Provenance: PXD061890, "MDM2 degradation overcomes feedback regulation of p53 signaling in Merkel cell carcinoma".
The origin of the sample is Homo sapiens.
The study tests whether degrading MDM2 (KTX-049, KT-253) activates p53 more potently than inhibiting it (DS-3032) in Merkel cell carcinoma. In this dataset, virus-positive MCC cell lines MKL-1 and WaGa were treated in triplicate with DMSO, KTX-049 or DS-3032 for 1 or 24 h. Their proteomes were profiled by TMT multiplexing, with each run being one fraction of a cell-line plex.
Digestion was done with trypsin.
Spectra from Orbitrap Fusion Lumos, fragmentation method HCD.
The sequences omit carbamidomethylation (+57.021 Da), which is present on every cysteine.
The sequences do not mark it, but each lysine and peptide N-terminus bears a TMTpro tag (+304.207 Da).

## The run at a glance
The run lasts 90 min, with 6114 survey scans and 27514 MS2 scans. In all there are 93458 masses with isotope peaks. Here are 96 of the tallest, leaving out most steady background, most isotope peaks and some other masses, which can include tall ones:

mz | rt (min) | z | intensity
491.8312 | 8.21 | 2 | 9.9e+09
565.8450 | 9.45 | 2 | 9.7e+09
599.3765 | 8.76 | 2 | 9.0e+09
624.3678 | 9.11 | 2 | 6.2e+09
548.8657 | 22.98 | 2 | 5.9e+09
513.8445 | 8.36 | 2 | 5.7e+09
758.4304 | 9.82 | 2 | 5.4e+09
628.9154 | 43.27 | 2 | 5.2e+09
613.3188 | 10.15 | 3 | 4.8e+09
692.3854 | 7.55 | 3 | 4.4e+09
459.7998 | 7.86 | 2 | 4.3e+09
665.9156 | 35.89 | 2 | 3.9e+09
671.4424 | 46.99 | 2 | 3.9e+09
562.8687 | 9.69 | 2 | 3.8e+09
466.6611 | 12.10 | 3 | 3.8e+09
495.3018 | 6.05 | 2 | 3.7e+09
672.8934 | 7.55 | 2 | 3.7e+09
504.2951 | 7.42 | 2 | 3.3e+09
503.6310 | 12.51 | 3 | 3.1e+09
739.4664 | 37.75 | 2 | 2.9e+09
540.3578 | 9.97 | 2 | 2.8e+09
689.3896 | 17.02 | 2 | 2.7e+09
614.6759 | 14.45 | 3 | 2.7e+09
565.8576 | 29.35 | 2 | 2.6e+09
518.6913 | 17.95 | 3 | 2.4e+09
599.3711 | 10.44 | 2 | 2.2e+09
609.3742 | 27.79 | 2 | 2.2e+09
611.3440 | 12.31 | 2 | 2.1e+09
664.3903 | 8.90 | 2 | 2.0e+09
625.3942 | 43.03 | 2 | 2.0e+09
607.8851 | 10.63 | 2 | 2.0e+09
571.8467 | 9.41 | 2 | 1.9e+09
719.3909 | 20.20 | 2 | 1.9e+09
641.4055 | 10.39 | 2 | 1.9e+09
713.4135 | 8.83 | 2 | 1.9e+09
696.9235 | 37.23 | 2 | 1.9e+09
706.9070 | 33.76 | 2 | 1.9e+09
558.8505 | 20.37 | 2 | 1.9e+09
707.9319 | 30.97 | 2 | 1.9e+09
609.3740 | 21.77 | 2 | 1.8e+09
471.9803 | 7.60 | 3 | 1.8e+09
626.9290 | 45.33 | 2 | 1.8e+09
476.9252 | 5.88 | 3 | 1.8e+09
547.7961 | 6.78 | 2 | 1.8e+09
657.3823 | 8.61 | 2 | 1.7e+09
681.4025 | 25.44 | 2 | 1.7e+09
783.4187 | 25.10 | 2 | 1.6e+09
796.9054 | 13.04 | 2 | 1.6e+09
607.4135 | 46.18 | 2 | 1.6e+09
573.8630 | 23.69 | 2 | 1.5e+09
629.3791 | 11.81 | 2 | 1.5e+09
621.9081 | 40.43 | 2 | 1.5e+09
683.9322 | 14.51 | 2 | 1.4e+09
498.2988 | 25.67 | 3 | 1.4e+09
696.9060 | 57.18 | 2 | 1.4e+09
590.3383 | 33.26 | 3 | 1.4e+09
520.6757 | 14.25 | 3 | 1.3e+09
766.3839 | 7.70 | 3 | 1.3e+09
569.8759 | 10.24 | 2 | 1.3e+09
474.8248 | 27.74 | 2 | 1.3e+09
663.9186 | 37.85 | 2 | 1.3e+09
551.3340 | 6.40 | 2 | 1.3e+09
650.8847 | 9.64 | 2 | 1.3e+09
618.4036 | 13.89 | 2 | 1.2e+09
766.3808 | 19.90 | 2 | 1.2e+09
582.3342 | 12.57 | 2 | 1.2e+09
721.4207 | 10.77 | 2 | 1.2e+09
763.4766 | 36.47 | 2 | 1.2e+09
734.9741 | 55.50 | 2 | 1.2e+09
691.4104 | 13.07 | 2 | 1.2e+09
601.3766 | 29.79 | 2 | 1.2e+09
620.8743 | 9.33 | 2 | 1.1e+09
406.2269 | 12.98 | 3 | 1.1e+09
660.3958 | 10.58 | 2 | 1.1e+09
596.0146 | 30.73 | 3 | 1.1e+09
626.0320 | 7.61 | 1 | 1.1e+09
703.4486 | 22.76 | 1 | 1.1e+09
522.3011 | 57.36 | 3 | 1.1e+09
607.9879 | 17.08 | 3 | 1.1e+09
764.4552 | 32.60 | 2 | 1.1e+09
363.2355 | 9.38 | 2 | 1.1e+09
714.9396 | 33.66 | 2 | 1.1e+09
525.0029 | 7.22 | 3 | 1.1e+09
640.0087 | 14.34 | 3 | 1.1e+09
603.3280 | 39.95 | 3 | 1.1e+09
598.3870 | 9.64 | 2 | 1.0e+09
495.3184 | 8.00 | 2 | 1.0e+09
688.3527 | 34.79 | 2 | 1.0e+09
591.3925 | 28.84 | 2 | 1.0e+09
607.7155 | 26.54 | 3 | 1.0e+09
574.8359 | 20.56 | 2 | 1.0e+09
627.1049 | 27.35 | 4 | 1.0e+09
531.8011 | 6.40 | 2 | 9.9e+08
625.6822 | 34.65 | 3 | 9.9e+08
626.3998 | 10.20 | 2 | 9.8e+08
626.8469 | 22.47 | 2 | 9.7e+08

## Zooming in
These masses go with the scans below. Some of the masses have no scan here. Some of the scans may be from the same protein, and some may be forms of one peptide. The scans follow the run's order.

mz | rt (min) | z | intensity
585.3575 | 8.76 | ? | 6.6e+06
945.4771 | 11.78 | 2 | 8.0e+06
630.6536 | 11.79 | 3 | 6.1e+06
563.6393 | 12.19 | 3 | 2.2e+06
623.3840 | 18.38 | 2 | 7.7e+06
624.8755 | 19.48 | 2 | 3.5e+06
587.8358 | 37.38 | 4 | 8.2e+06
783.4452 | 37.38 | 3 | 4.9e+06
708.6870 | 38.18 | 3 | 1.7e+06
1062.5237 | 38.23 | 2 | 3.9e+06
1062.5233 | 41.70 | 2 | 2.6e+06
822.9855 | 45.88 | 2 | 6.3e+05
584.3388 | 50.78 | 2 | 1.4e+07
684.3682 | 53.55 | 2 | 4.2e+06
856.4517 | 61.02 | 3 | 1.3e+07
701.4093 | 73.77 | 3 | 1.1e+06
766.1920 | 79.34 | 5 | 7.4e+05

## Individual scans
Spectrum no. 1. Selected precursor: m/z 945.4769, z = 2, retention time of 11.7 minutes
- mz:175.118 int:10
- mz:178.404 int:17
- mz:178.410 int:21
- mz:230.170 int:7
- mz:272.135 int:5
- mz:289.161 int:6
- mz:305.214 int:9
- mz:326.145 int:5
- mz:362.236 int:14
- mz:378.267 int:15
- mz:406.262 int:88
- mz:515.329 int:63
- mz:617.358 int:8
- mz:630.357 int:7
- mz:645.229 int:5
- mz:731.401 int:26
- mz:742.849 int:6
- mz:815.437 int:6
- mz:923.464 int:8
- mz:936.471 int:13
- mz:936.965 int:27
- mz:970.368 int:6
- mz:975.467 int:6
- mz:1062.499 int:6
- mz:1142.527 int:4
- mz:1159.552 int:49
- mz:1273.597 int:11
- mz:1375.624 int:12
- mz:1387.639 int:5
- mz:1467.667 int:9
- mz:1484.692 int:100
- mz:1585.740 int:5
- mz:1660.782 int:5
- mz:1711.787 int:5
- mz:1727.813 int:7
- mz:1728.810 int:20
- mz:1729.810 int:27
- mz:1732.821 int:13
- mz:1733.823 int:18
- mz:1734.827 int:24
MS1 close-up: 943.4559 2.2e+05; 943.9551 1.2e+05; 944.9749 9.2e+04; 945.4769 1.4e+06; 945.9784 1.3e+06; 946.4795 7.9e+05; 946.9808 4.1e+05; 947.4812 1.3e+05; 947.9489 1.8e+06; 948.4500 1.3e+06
Match: TPNNPSCNADLINR
Match probability: 99%
Marked peaks:
ion	m/z
y(1)	175.118
y(2)-17	272.135
y(2)	289.161
cleaved tag	305.214
int. PNN	326.145
a(1)	378.267
b(1)	406.262
y(4)	515.329
b(3)	617.358
y(5)	630.357
int. PSCNAD	645.229
b(4)	731.401
y(13)^2+	742.849
y(7)	815.437
parent-18^2+	936.471
parent-17^2+	936.965
y(8)	975.467
y(9)	1062.499
y(10)-17	1142.527
y(10)	1159.552
y(11)	1273.597
b(10)	1375.624
y(12)	1387.639
y(13)-17	1467.667
y(13)	1484.692

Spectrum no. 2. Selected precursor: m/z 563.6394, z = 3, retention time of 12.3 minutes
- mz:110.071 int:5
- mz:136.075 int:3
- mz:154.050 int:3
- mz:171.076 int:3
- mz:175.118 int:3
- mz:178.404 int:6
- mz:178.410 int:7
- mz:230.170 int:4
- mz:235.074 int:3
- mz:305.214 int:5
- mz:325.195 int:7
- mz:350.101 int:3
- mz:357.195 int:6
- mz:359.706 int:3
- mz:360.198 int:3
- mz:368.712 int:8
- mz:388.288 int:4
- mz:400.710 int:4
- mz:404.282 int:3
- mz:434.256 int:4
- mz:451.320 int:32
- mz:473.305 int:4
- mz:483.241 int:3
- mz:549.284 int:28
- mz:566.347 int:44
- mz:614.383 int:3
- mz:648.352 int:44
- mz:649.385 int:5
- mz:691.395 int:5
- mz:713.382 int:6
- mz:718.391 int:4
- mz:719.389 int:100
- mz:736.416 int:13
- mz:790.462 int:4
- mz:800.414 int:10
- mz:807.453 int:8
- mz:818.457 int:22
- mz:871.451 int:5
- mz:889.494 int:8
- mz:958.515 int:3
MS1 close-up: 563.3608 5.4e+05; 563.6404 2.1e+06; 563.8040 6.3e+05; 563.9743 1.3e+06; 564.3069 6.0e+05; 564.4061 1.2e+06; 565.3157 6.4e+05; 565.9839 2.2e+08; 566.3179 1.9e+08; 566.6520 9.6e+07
Match: EDVAVASM(+15.99)DK
Match probability: 99%
Marked peaks:
ion	m/z
int. SM(+15.99)	235.074
cleaved tag	305.214
y(3)-64^2+	325.195
int. SM(+15.99)D	350.101
y(3)^2+	357.195
y(4)-64^2+	368.712
y(4)^2+	400.710
b(1)	434.256
y(1)	451.320
b(2)	549.284
y(2)	566.347
b(3)	648.352
y(3)-64	649.385
a(4)	691.395
y(3)	713.382
b(4)	719.389
y(4)-64	736.416
a(5)	790.462
y(4)	800.414
y(5)-64	807.453
b(5)	818.457
y(5)	871.451
b(6)	889.494
b(7)-18	958.515

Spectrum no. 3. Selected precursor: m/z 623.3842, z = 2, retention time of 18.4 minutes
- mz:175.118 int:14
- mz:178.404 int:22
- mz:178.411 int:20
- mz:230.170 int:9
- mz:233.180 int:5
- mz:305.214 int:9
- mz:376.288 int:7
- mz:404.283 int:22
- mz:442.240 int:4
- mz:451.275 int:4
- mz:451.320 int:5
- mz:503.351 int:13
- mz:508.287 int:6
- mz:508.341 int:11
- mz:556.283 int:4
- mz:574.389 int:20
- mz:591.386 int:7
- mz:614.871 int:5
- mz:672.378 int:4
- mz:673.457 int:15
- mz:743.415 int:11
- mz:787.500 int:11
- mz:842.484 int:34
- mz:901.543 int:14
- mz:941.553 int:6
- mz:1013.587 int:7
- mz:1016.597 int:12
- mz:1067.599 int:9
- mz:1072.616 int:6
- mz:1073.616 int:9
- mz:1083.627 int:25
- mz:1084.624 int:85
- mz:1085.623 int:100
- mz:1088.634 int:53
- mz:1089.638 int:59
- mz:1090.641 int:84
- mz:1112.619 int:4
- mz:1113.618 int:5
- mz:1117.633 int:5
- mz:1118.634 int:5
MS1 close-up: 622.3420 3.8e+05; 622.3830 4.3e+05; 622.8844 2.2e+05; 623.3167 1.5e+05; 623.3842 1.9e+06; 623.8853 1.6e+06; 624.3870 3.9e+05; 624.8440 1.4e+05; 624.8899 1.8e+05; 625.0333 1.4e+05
Match: VVAVNNIGR
Match probability: 99%
Marked peaks:
ion	m/z
y(1)	175.118
cleaved tag	305.214
a(1)	376.288
b(1)	404.283
y(4)-17	442.240
b(2)	503.351
y(5)-17	556.283
b(3)	574.389
parent-17^2+	614.871
y(6)	672.378
b(4)	673.457
y(7)	743.415
b(5)	787.500
y(8)	842.484
b(6)	901.543

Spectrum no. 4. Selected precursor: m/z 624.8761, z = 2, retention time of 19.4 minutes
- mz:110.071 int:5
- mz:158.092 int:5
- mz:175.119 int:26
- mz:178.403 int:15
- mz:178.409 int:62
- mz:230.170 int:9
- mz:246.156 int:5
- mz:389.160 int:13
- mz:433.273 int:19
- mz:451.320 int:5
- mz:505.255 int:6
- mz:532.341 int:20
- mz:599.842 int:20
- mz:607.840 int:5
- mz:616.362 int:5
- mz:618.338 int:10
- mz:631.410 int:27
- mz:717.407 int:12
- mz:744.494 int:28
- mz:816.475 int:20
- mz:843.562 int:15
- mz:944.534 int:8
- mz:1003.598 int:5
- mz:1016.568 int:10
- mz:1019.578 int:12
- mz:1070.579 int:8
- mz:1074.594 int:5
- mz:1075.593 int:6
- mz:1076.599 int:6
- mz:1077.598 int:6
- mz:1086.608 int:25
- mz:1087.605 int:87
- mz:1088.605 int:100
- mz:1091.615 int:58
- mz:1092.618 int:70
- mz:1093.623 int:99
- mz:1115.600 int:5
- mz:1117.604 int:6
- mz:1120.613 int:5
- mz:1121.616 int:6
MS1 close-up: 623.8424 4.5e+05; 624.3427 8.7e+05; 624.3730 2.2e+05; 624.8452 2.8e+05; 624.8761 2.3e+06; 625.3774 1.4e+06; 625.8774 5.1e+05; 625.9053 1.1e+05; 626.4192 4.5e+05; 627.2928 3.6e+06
Match: QVVLVCAR
Match probability: 99%
Marked peaks:
ion	m/z
y(1)-17	158.092
y(1)	175.119
y(2)	246.156
y(3)-17	389.160
b(1)	433.273
y(4)	505.255
b(2)	532.341
parent-17^2+	616.362
y(5)	618.338
b(3)	631.410
y(6)	717.407
b(4)	744.494
y(7)	816.475
b(5)	843.562
b(6)	1003.598

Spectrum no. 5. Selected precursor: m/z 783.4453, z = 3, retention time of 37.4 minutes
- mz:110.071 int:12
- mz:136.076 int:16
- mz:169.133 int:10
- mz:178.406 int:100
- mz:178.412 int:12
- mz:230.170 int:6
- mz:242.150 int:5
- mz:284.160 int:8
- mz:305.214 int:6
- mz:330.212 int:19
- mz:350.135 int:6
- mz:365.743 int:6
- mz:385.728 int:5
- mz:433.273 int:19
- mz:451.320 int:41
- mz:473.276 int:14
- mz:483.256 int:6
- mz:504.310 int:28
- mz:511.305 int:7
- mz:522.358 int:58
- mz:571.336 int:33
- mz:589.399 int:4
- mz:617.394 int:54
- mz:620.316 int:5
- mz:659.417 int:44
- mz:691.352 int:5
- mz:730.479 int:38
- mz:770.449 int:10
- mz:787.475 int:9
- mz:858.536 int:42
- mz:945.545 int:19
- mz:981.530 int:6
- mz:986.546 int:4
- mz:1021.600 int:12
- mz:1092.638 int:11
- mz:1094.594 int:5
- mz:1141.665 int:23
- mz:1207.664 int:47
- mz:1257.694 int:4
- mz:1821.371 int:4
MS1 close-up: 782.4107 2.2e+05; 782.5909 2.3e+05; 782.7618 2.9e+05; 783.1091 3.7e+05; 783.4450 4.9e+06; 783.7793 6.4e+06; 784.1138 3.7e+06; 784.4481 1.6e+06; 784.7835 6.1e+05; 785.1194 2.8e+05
Match: QALLQYADPVSAQHAK
Match probability: 99%
Marked peaks:
ion	m/z
imm H	110.071
imm Y	136.076
int. LQ	242.150
int. PVS	284.160
cleaved tag	305.214
y(3)^2+	330.212
int. YAD	350.135
y(4)-17^2+	385.728
b(1)	433.273
y(1)	451.320
y(6)^2+	473.276
int. PVSAQ	483.256
b(2)	504.310
y(2)	522.358
y(8)^2+	571.336
a(3)	589.399
b(3)	617.394
int. PVSAQH	620.316
y(3)	659.417
b(4)	730.479
y(4)-17	770.449
y(4)	787.475
b(5)	858.536
y(6)	945.545
b(6)	1021.600
b(7)	1092.638
y(8)	1141.665
b(8)	1207.664

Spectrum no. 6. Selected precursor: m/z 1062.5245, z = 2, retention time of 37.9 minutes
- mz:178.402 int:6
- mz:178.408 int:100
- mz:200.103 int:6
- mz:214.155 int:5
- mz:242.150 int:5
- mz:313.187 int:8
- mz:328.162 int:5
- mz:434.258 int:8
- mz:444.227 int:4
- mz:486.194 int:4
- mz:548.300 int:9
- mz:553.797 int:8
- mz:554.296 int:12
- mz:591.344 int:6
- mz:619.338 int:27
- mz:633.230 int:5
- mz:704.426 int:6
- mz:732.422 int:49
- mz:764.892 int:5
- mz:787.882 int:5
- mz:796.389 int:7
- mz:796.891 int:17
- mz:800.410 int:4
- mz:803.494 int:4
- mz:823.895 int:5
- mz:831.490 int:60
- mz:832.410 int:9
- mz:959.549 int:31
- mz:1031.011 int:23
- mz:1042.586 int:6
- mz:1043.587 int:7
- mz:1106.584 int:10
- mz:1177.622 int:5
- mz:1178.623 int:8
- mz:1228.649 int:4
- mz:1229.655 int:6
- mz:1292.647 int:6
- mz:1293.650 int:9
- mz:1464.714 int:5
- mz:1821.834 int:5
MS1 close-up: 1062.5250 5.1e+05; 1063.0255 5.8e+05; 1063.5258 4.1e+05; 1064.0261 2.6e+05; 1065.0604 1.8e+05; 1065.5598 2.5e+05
Match: ENALVQM(+15.99)ADGNQAQLAM
Match probability: 99%
Marked peaks:
ion	m/z
int. QA	200.103
int. QL-28	214.155
int. QL	242.150
int. AQL	313.187
int. QAQ	328.162
b(1)	434.258
y(4)-18	444.227
b(2)	548.300
a(3)	591.344
b(3)	619.338
a(4)	704.426
b(4)	732.422
a(5)	803.494
b(5)	831.490
b(6)	959.549
b(7)-64	1042.586
b(7)-64 isotope	1043.587
b(7)	1106.584
b(8)	1177.622
b(9)-64	1228.649
b(9)-64 isotope	1229.655
b(9)	1292.647
b(9) isotope	1293.650

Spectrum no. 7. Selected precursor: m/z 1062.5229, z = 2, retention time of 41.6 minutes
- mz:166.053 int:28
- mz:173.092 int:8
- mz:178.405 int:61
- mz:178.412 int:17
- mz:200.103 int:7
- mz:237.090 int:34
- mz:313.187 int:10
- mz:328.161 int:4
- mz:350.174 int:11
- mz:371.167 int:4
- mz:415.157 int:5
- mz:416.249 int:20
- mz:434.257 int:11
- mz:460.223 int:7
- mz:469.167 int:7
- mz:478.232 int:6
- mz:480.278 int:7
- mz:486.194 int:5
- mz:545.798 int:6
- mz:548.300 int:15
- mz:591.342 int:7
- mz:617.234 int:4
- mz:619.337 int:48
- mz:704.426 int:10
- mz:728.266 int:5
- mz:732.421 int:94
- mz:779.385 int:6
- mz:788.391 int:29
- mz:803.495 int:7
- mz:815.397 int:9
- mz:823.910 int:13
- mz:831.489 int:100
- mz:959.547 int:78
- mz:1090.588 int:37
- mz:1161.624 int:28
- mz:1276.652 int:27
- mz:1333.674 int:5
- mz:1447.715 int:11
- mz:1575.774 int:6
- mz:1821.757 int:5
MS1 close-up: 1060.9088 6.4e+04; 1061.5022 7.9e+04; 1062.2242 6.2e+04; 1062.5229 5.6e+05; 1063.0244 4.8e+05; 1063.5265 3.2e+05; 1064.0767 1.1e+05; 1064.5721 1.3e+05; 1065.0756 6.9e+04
The same precursor as scan 6, but 4 min later. A modification may sit on another residue here, which would move the fragments between the two sites. Recurring here: that scan's b(1), b(2), b(3), b(4), b(5) and b(6).
Match: ENALVQMADGNQAQLAM(+15.99)
Match probability: 99%
Marked peaks:
ion	m/z
y(1)	166.053
y(2)-64	173.092
int. QA	200.103
y(2)	237.090
int. AQL	313.187
int. QAQ	328.161
y(3)	350.174
int. GNQA	371.167
int. DGNQ	415.157
b(1)	434.257
y(4)-18	460.223
y(4)	478.232
b(2)	548.300
a(3)	591.342
b(3)	619.337
a(4)	704.426
b(4)	732.421
a(5)	803.495
b(5)	831.489
b(6)	959.547
b(7)	1090.588
b(8)	1161.624
b(9)	1276.652
b(10)	1333.674
b(11)	1447.715
b(12)	1575.774

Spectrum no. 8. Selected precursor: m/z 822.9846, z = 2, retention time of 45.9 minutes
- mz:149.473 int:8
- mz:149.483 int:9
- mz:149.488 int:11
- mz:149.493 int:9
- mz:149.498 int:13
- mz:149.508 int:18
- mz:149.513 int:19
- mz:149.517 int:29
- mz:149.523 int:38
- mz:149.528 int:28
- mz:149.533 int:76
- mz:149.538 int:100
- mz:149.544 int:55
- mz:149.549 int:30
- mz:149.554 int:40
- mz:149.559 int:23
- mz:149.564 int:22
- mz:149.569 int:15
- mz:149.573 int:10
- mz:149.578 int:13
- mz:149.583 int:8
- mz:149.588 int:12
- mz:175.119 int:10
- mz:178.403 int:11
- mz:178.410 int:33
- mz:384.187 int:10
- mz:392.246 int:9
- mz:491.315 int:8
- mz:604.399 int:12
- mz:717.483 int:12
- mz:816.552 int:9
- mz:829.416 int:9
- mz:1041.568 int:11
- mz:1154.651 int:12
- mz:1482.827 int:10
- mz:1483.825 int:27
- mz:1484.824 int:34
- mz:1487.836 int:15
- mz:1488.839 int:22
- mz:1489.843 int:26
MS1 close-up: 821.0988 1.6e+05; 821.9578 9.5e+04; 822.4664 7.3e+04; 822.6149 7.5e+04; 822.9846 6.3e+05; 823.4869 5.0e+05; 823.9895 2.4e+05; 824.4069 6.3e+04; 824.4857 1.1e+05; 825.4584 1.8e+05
Match: SVLLVSNLNPER
Match probability: 90%
Marked peaks:
ion	m/z
y(1)	175.119
y(3)-17	384.187
b(1)	392.246
b(2)	491.315
b(3)	604.399
b(4)	717.483
b(5)	816.552
y(7)	829.416
y(9)	1041.568
y(10)	1154.651

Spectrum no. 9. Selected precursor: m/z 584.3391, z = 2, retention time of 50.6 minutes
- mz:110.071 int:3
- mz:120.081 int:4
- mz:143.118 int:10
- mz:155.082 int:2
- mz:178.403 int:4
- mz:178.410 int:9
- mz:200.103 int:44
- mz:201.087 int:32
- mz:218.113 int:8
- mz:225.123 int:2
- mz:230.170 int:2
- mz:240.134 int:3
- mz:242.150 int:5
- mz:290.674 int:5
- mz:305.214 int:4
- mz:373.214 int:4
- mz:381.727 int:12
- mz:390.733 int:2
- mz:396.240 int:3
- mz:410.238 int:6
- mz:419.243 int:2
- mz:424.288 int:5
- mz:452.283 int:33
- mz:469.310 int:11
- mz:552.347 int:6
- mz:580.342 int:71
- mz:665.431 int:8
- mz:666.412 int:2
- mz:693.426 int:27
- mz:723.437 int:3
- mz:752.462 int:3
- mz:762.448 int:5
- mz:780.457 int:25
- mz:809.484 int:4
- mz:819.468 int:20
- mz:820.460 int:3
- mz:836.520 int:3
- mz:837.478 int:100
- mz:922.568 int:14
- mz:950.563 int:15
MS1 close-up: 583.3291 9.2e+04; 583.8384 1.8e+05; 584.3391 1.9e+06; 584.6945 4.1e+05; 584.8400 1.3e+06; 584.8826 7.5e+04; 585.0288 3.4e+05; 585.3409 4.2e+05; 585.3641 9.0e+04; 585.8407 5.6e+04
Match: FQLSGLQA
Match probability: 99%
Marked peaks:
ion	m/z
imm F	120.081
y(2)-18	200.103
y(2)-17	201.087
y(2)	218.113
int. QL	242.150
cleaved tag	305.214
a(1)	424.288
b(1)	452.283
a(2)	552.347
b(2)	580.342
a(3)	665.431
b(3)	693.426
a(4)	752.462
b(4)-18	762.448
b(4)	780.457
a(5)	809.484
b(5)-18	819.468
b(5)-17	820.460
b(5)	837.478
a(6)	922.568
b(6)	950.563

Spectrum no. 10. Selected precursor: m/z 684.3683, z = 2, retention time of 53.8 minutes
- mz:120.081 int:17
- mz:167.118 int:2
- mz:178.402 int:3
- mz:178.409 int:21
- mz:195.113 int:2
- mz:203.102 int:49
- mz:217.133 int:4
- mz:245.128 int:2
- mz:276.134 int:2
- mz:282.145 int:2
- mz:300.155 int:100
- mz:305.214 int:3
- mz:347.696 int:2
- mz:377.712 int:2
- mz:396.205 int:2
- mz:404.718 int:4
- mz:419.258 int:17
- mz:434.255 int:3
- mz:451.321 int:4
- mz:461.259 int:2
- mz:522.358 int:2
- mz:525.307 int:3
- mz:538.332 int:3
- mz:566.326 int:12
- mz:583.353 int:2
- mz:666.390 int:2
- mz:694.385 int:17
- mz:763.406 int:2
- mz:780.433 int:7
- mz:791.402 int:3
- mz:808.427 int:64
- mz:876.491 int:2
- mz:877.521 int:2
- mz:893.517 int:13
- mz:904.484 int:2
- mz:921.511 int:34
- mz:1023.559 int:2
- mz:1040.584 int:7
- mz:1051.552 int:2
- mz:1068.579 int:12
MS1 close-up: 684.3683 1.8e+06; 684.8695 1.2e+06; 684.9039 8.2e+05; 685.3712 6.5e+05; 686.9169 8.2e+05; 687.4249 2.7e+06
Match: NFQNIFPPS
Match probability: 99%
Marked peaks:
ion	m/z
imm F	120.081
int. PP-28	167.118
int. PP	195.113
y(2)	203.102
int. FP-28	217.133
int. FP	245.128
int. FQ	276.134
y(3)-18	282.145
y(3)	300.155
cleaved tag	305.214
b(1)	419.258
a(2)	538.332
b(2)	566.326
a(3)	666.390
b(3)	694.385
a(4)	780.433
b(4)-17	791.402
b(4)	808.427
a(5)	893.517
b(5)-17	904.484
b(5)	921.511
a(6)	1040.584
b(6)-17	1051.552
b(6)	1068.579

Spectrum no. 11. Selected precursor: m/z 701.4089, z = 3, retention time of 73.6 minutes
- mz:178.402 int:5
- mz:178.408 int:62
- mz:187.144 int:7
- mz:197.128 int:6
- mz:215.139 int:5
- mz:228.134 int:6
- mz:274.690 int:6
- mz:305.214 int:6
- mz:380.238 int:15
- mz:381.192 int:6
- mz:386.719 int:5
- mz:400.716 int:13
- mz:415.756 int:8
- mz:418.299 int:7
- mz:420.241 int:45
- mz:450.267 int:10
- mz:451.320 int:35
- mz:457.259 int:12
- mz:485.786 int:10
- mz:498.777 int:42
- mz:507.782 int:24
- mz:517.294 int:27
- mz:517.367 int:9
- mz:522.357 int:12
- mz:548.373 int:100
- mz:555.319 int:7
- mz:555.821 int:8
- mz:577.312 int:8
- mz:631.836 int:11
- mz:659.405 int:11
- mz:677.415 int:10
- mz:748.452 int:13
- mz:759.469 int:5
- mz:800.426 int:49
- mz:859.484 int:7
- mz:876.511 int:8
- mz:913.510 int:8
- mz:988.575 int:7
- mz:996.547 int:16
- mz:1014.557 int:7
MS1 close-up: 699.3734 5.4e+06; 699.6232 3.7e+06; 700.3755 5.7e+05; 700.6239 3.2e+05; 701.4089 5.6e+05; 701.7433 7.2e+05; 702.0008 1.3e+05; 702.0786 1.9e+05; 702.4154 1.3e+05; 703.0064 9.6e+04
Match: DPPWITLVQAEPK
Match probability: 99%
Marked peaks:
ion	m/z
int. IT-28	187.144
int. IT-18	197.128
int. IT	215.139
int. VQ	228.134
y(2)^2+	274.690
cleaved tag	305.214
int. PPW	381.192
b(1)	420.241
y(1)	451.320
b(2)	517.294
y(2)	548.373
y(3)-18	659.405
y(3)	677.415
y(4)	748.452
b(4)	800.426
y(5)-17	859.484
y(5)	876.511
b(5)	913.510
b(6)-18	996.547
b(6)	1014.557

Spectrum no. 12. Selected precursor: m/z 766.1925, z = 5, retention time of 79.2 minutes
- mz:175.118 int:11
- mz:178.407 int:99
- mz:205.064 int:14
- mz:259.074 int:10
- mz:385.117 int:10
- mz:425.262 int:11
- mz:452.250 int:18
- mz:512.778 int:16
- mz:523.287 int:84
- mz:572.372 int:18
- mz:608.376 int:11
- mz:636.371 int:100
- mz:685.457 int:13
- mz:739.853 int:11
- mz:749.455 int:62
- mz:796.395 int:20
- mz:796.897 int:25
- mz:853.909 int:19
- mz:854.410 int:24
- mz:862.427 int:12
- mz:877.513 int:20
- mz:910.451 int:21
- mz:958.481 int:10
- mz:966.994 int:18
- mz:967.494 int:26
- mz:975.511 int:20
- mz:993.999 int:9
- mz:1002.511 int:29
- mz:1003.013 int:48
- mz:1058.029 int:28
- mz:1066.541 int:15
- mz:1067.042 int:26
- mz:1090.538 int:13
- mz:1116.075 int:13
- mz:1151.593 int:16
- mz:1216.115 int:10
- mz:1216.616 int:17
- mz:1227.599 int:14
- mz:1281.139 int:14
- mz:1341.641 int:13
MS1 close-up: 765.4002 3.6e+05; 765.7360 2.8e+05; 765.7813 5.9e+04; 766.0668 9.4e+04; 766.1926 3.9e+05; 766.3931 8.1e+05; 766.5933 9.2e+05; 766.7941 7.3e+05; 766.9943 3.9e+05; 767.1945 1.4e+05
Match: M(+15.99)ALIQM(+15.99)GSVEEAVQALIDLHNHDLGENHHLR
Match probability: 99%
Marked peaks:
ion	m/z
y(1)	175.118
int. M(+15.99)G	205.064
y(3)	425.262
b(1)	452.250
b(2)	523.287
b(3)-64	572.372
a(3)	608.376
b(3)	636.371
b(4)-64	685.457
y(12)^2+	739.853
b(4)	749.455
y(13)^2+	796.395
y(13)^2+ isotope	796.897
y(14)^2+	853.909
y(14)^2+ isotope	854.410
y(7)	862.427
b(5)	877.513
y(15)^2+	910.451
y(8)-17	958.481
y(16)^2+	966.994
y(16)^2+ isotope	967.494
y(8)	975.511
y(17)-17^2+	993.999
y(17)^2+	1002.511
y(17)^2+ isotope	1003.013
y(18)-17^2+	1058.029
y(18)^2+	1066.541
y(18)^2+ isotope	1067.042
y(9)	1090.538
y(19)^2+	1116.075
y(20)^2+	1151.593
y(21)^2+	1216.115
y(21)^2+ isotope	1216.616
y(10)	1227.599
y(11)	1341.641

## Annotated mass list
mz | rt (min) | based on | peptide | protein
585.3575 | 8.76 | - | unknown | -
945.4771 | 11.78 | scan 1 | TPNNPSCNADLINR | CACNA2D1
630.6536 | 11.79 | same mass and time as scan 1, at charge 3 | TPNNPSCNADLINR | CACNA2D1
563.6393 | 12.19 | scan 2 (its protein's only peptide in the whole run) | EDVAVASM(+15.99)DK | ZRANB3 (rests on one peptide)
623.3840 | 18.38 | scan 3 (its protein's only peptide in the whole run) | VVAVNNIGR | PTPRD (rests on one peptide)
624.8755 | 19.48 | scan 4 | QVVLVCAR | AMDHD1
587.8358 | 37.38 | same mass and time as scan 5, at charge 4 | QALLQYADPVSAQHAK | PTBP1
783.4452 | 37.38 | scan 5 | QALLQYADPVSAQHAK | PTBP1
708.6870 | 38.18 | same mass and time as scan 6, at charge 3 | ENALVQM(+15.99)ADGNQAQLAM | PTBP1
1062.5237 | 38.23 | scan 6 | ENALVQM(+15.99)ADGNQAQLAM | PTBP1
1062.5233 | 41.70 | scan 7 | ENALVQMADGNQAQLAM(+15.99) | PTBP1
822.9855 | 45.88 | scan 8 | SVLLVSNLNPER | PTBP1
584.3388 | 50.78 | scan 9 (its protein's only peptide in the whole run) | FQLSGLQA | PLEKHJ1 (rests on one peptide)
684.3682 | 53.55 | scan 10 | NFQNIFPPS | PTBP1 (or a close relative)
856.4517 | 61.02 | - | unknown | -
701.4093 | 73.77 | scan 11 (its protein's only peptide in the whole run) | DPPWITLVQAEPK | MICALL1 (rests on one peptide)
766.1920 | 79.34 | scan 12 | M(+15.99)ALIQM(+15.99)GSVEEAVQALIDLHNHDLGENHHLR | PTBP1

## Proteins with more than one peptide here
- Scans 5, 6, 7, 8, 10 and 12: 5 peptides of Polypyrimidine tract-binding protein 1 (PTBP1, P26599). These scans cover residues 223-238, 363-374, 401-417, 471-479 and 519-549 of its 557 residues. 1 of the peptides could also come from a close relative.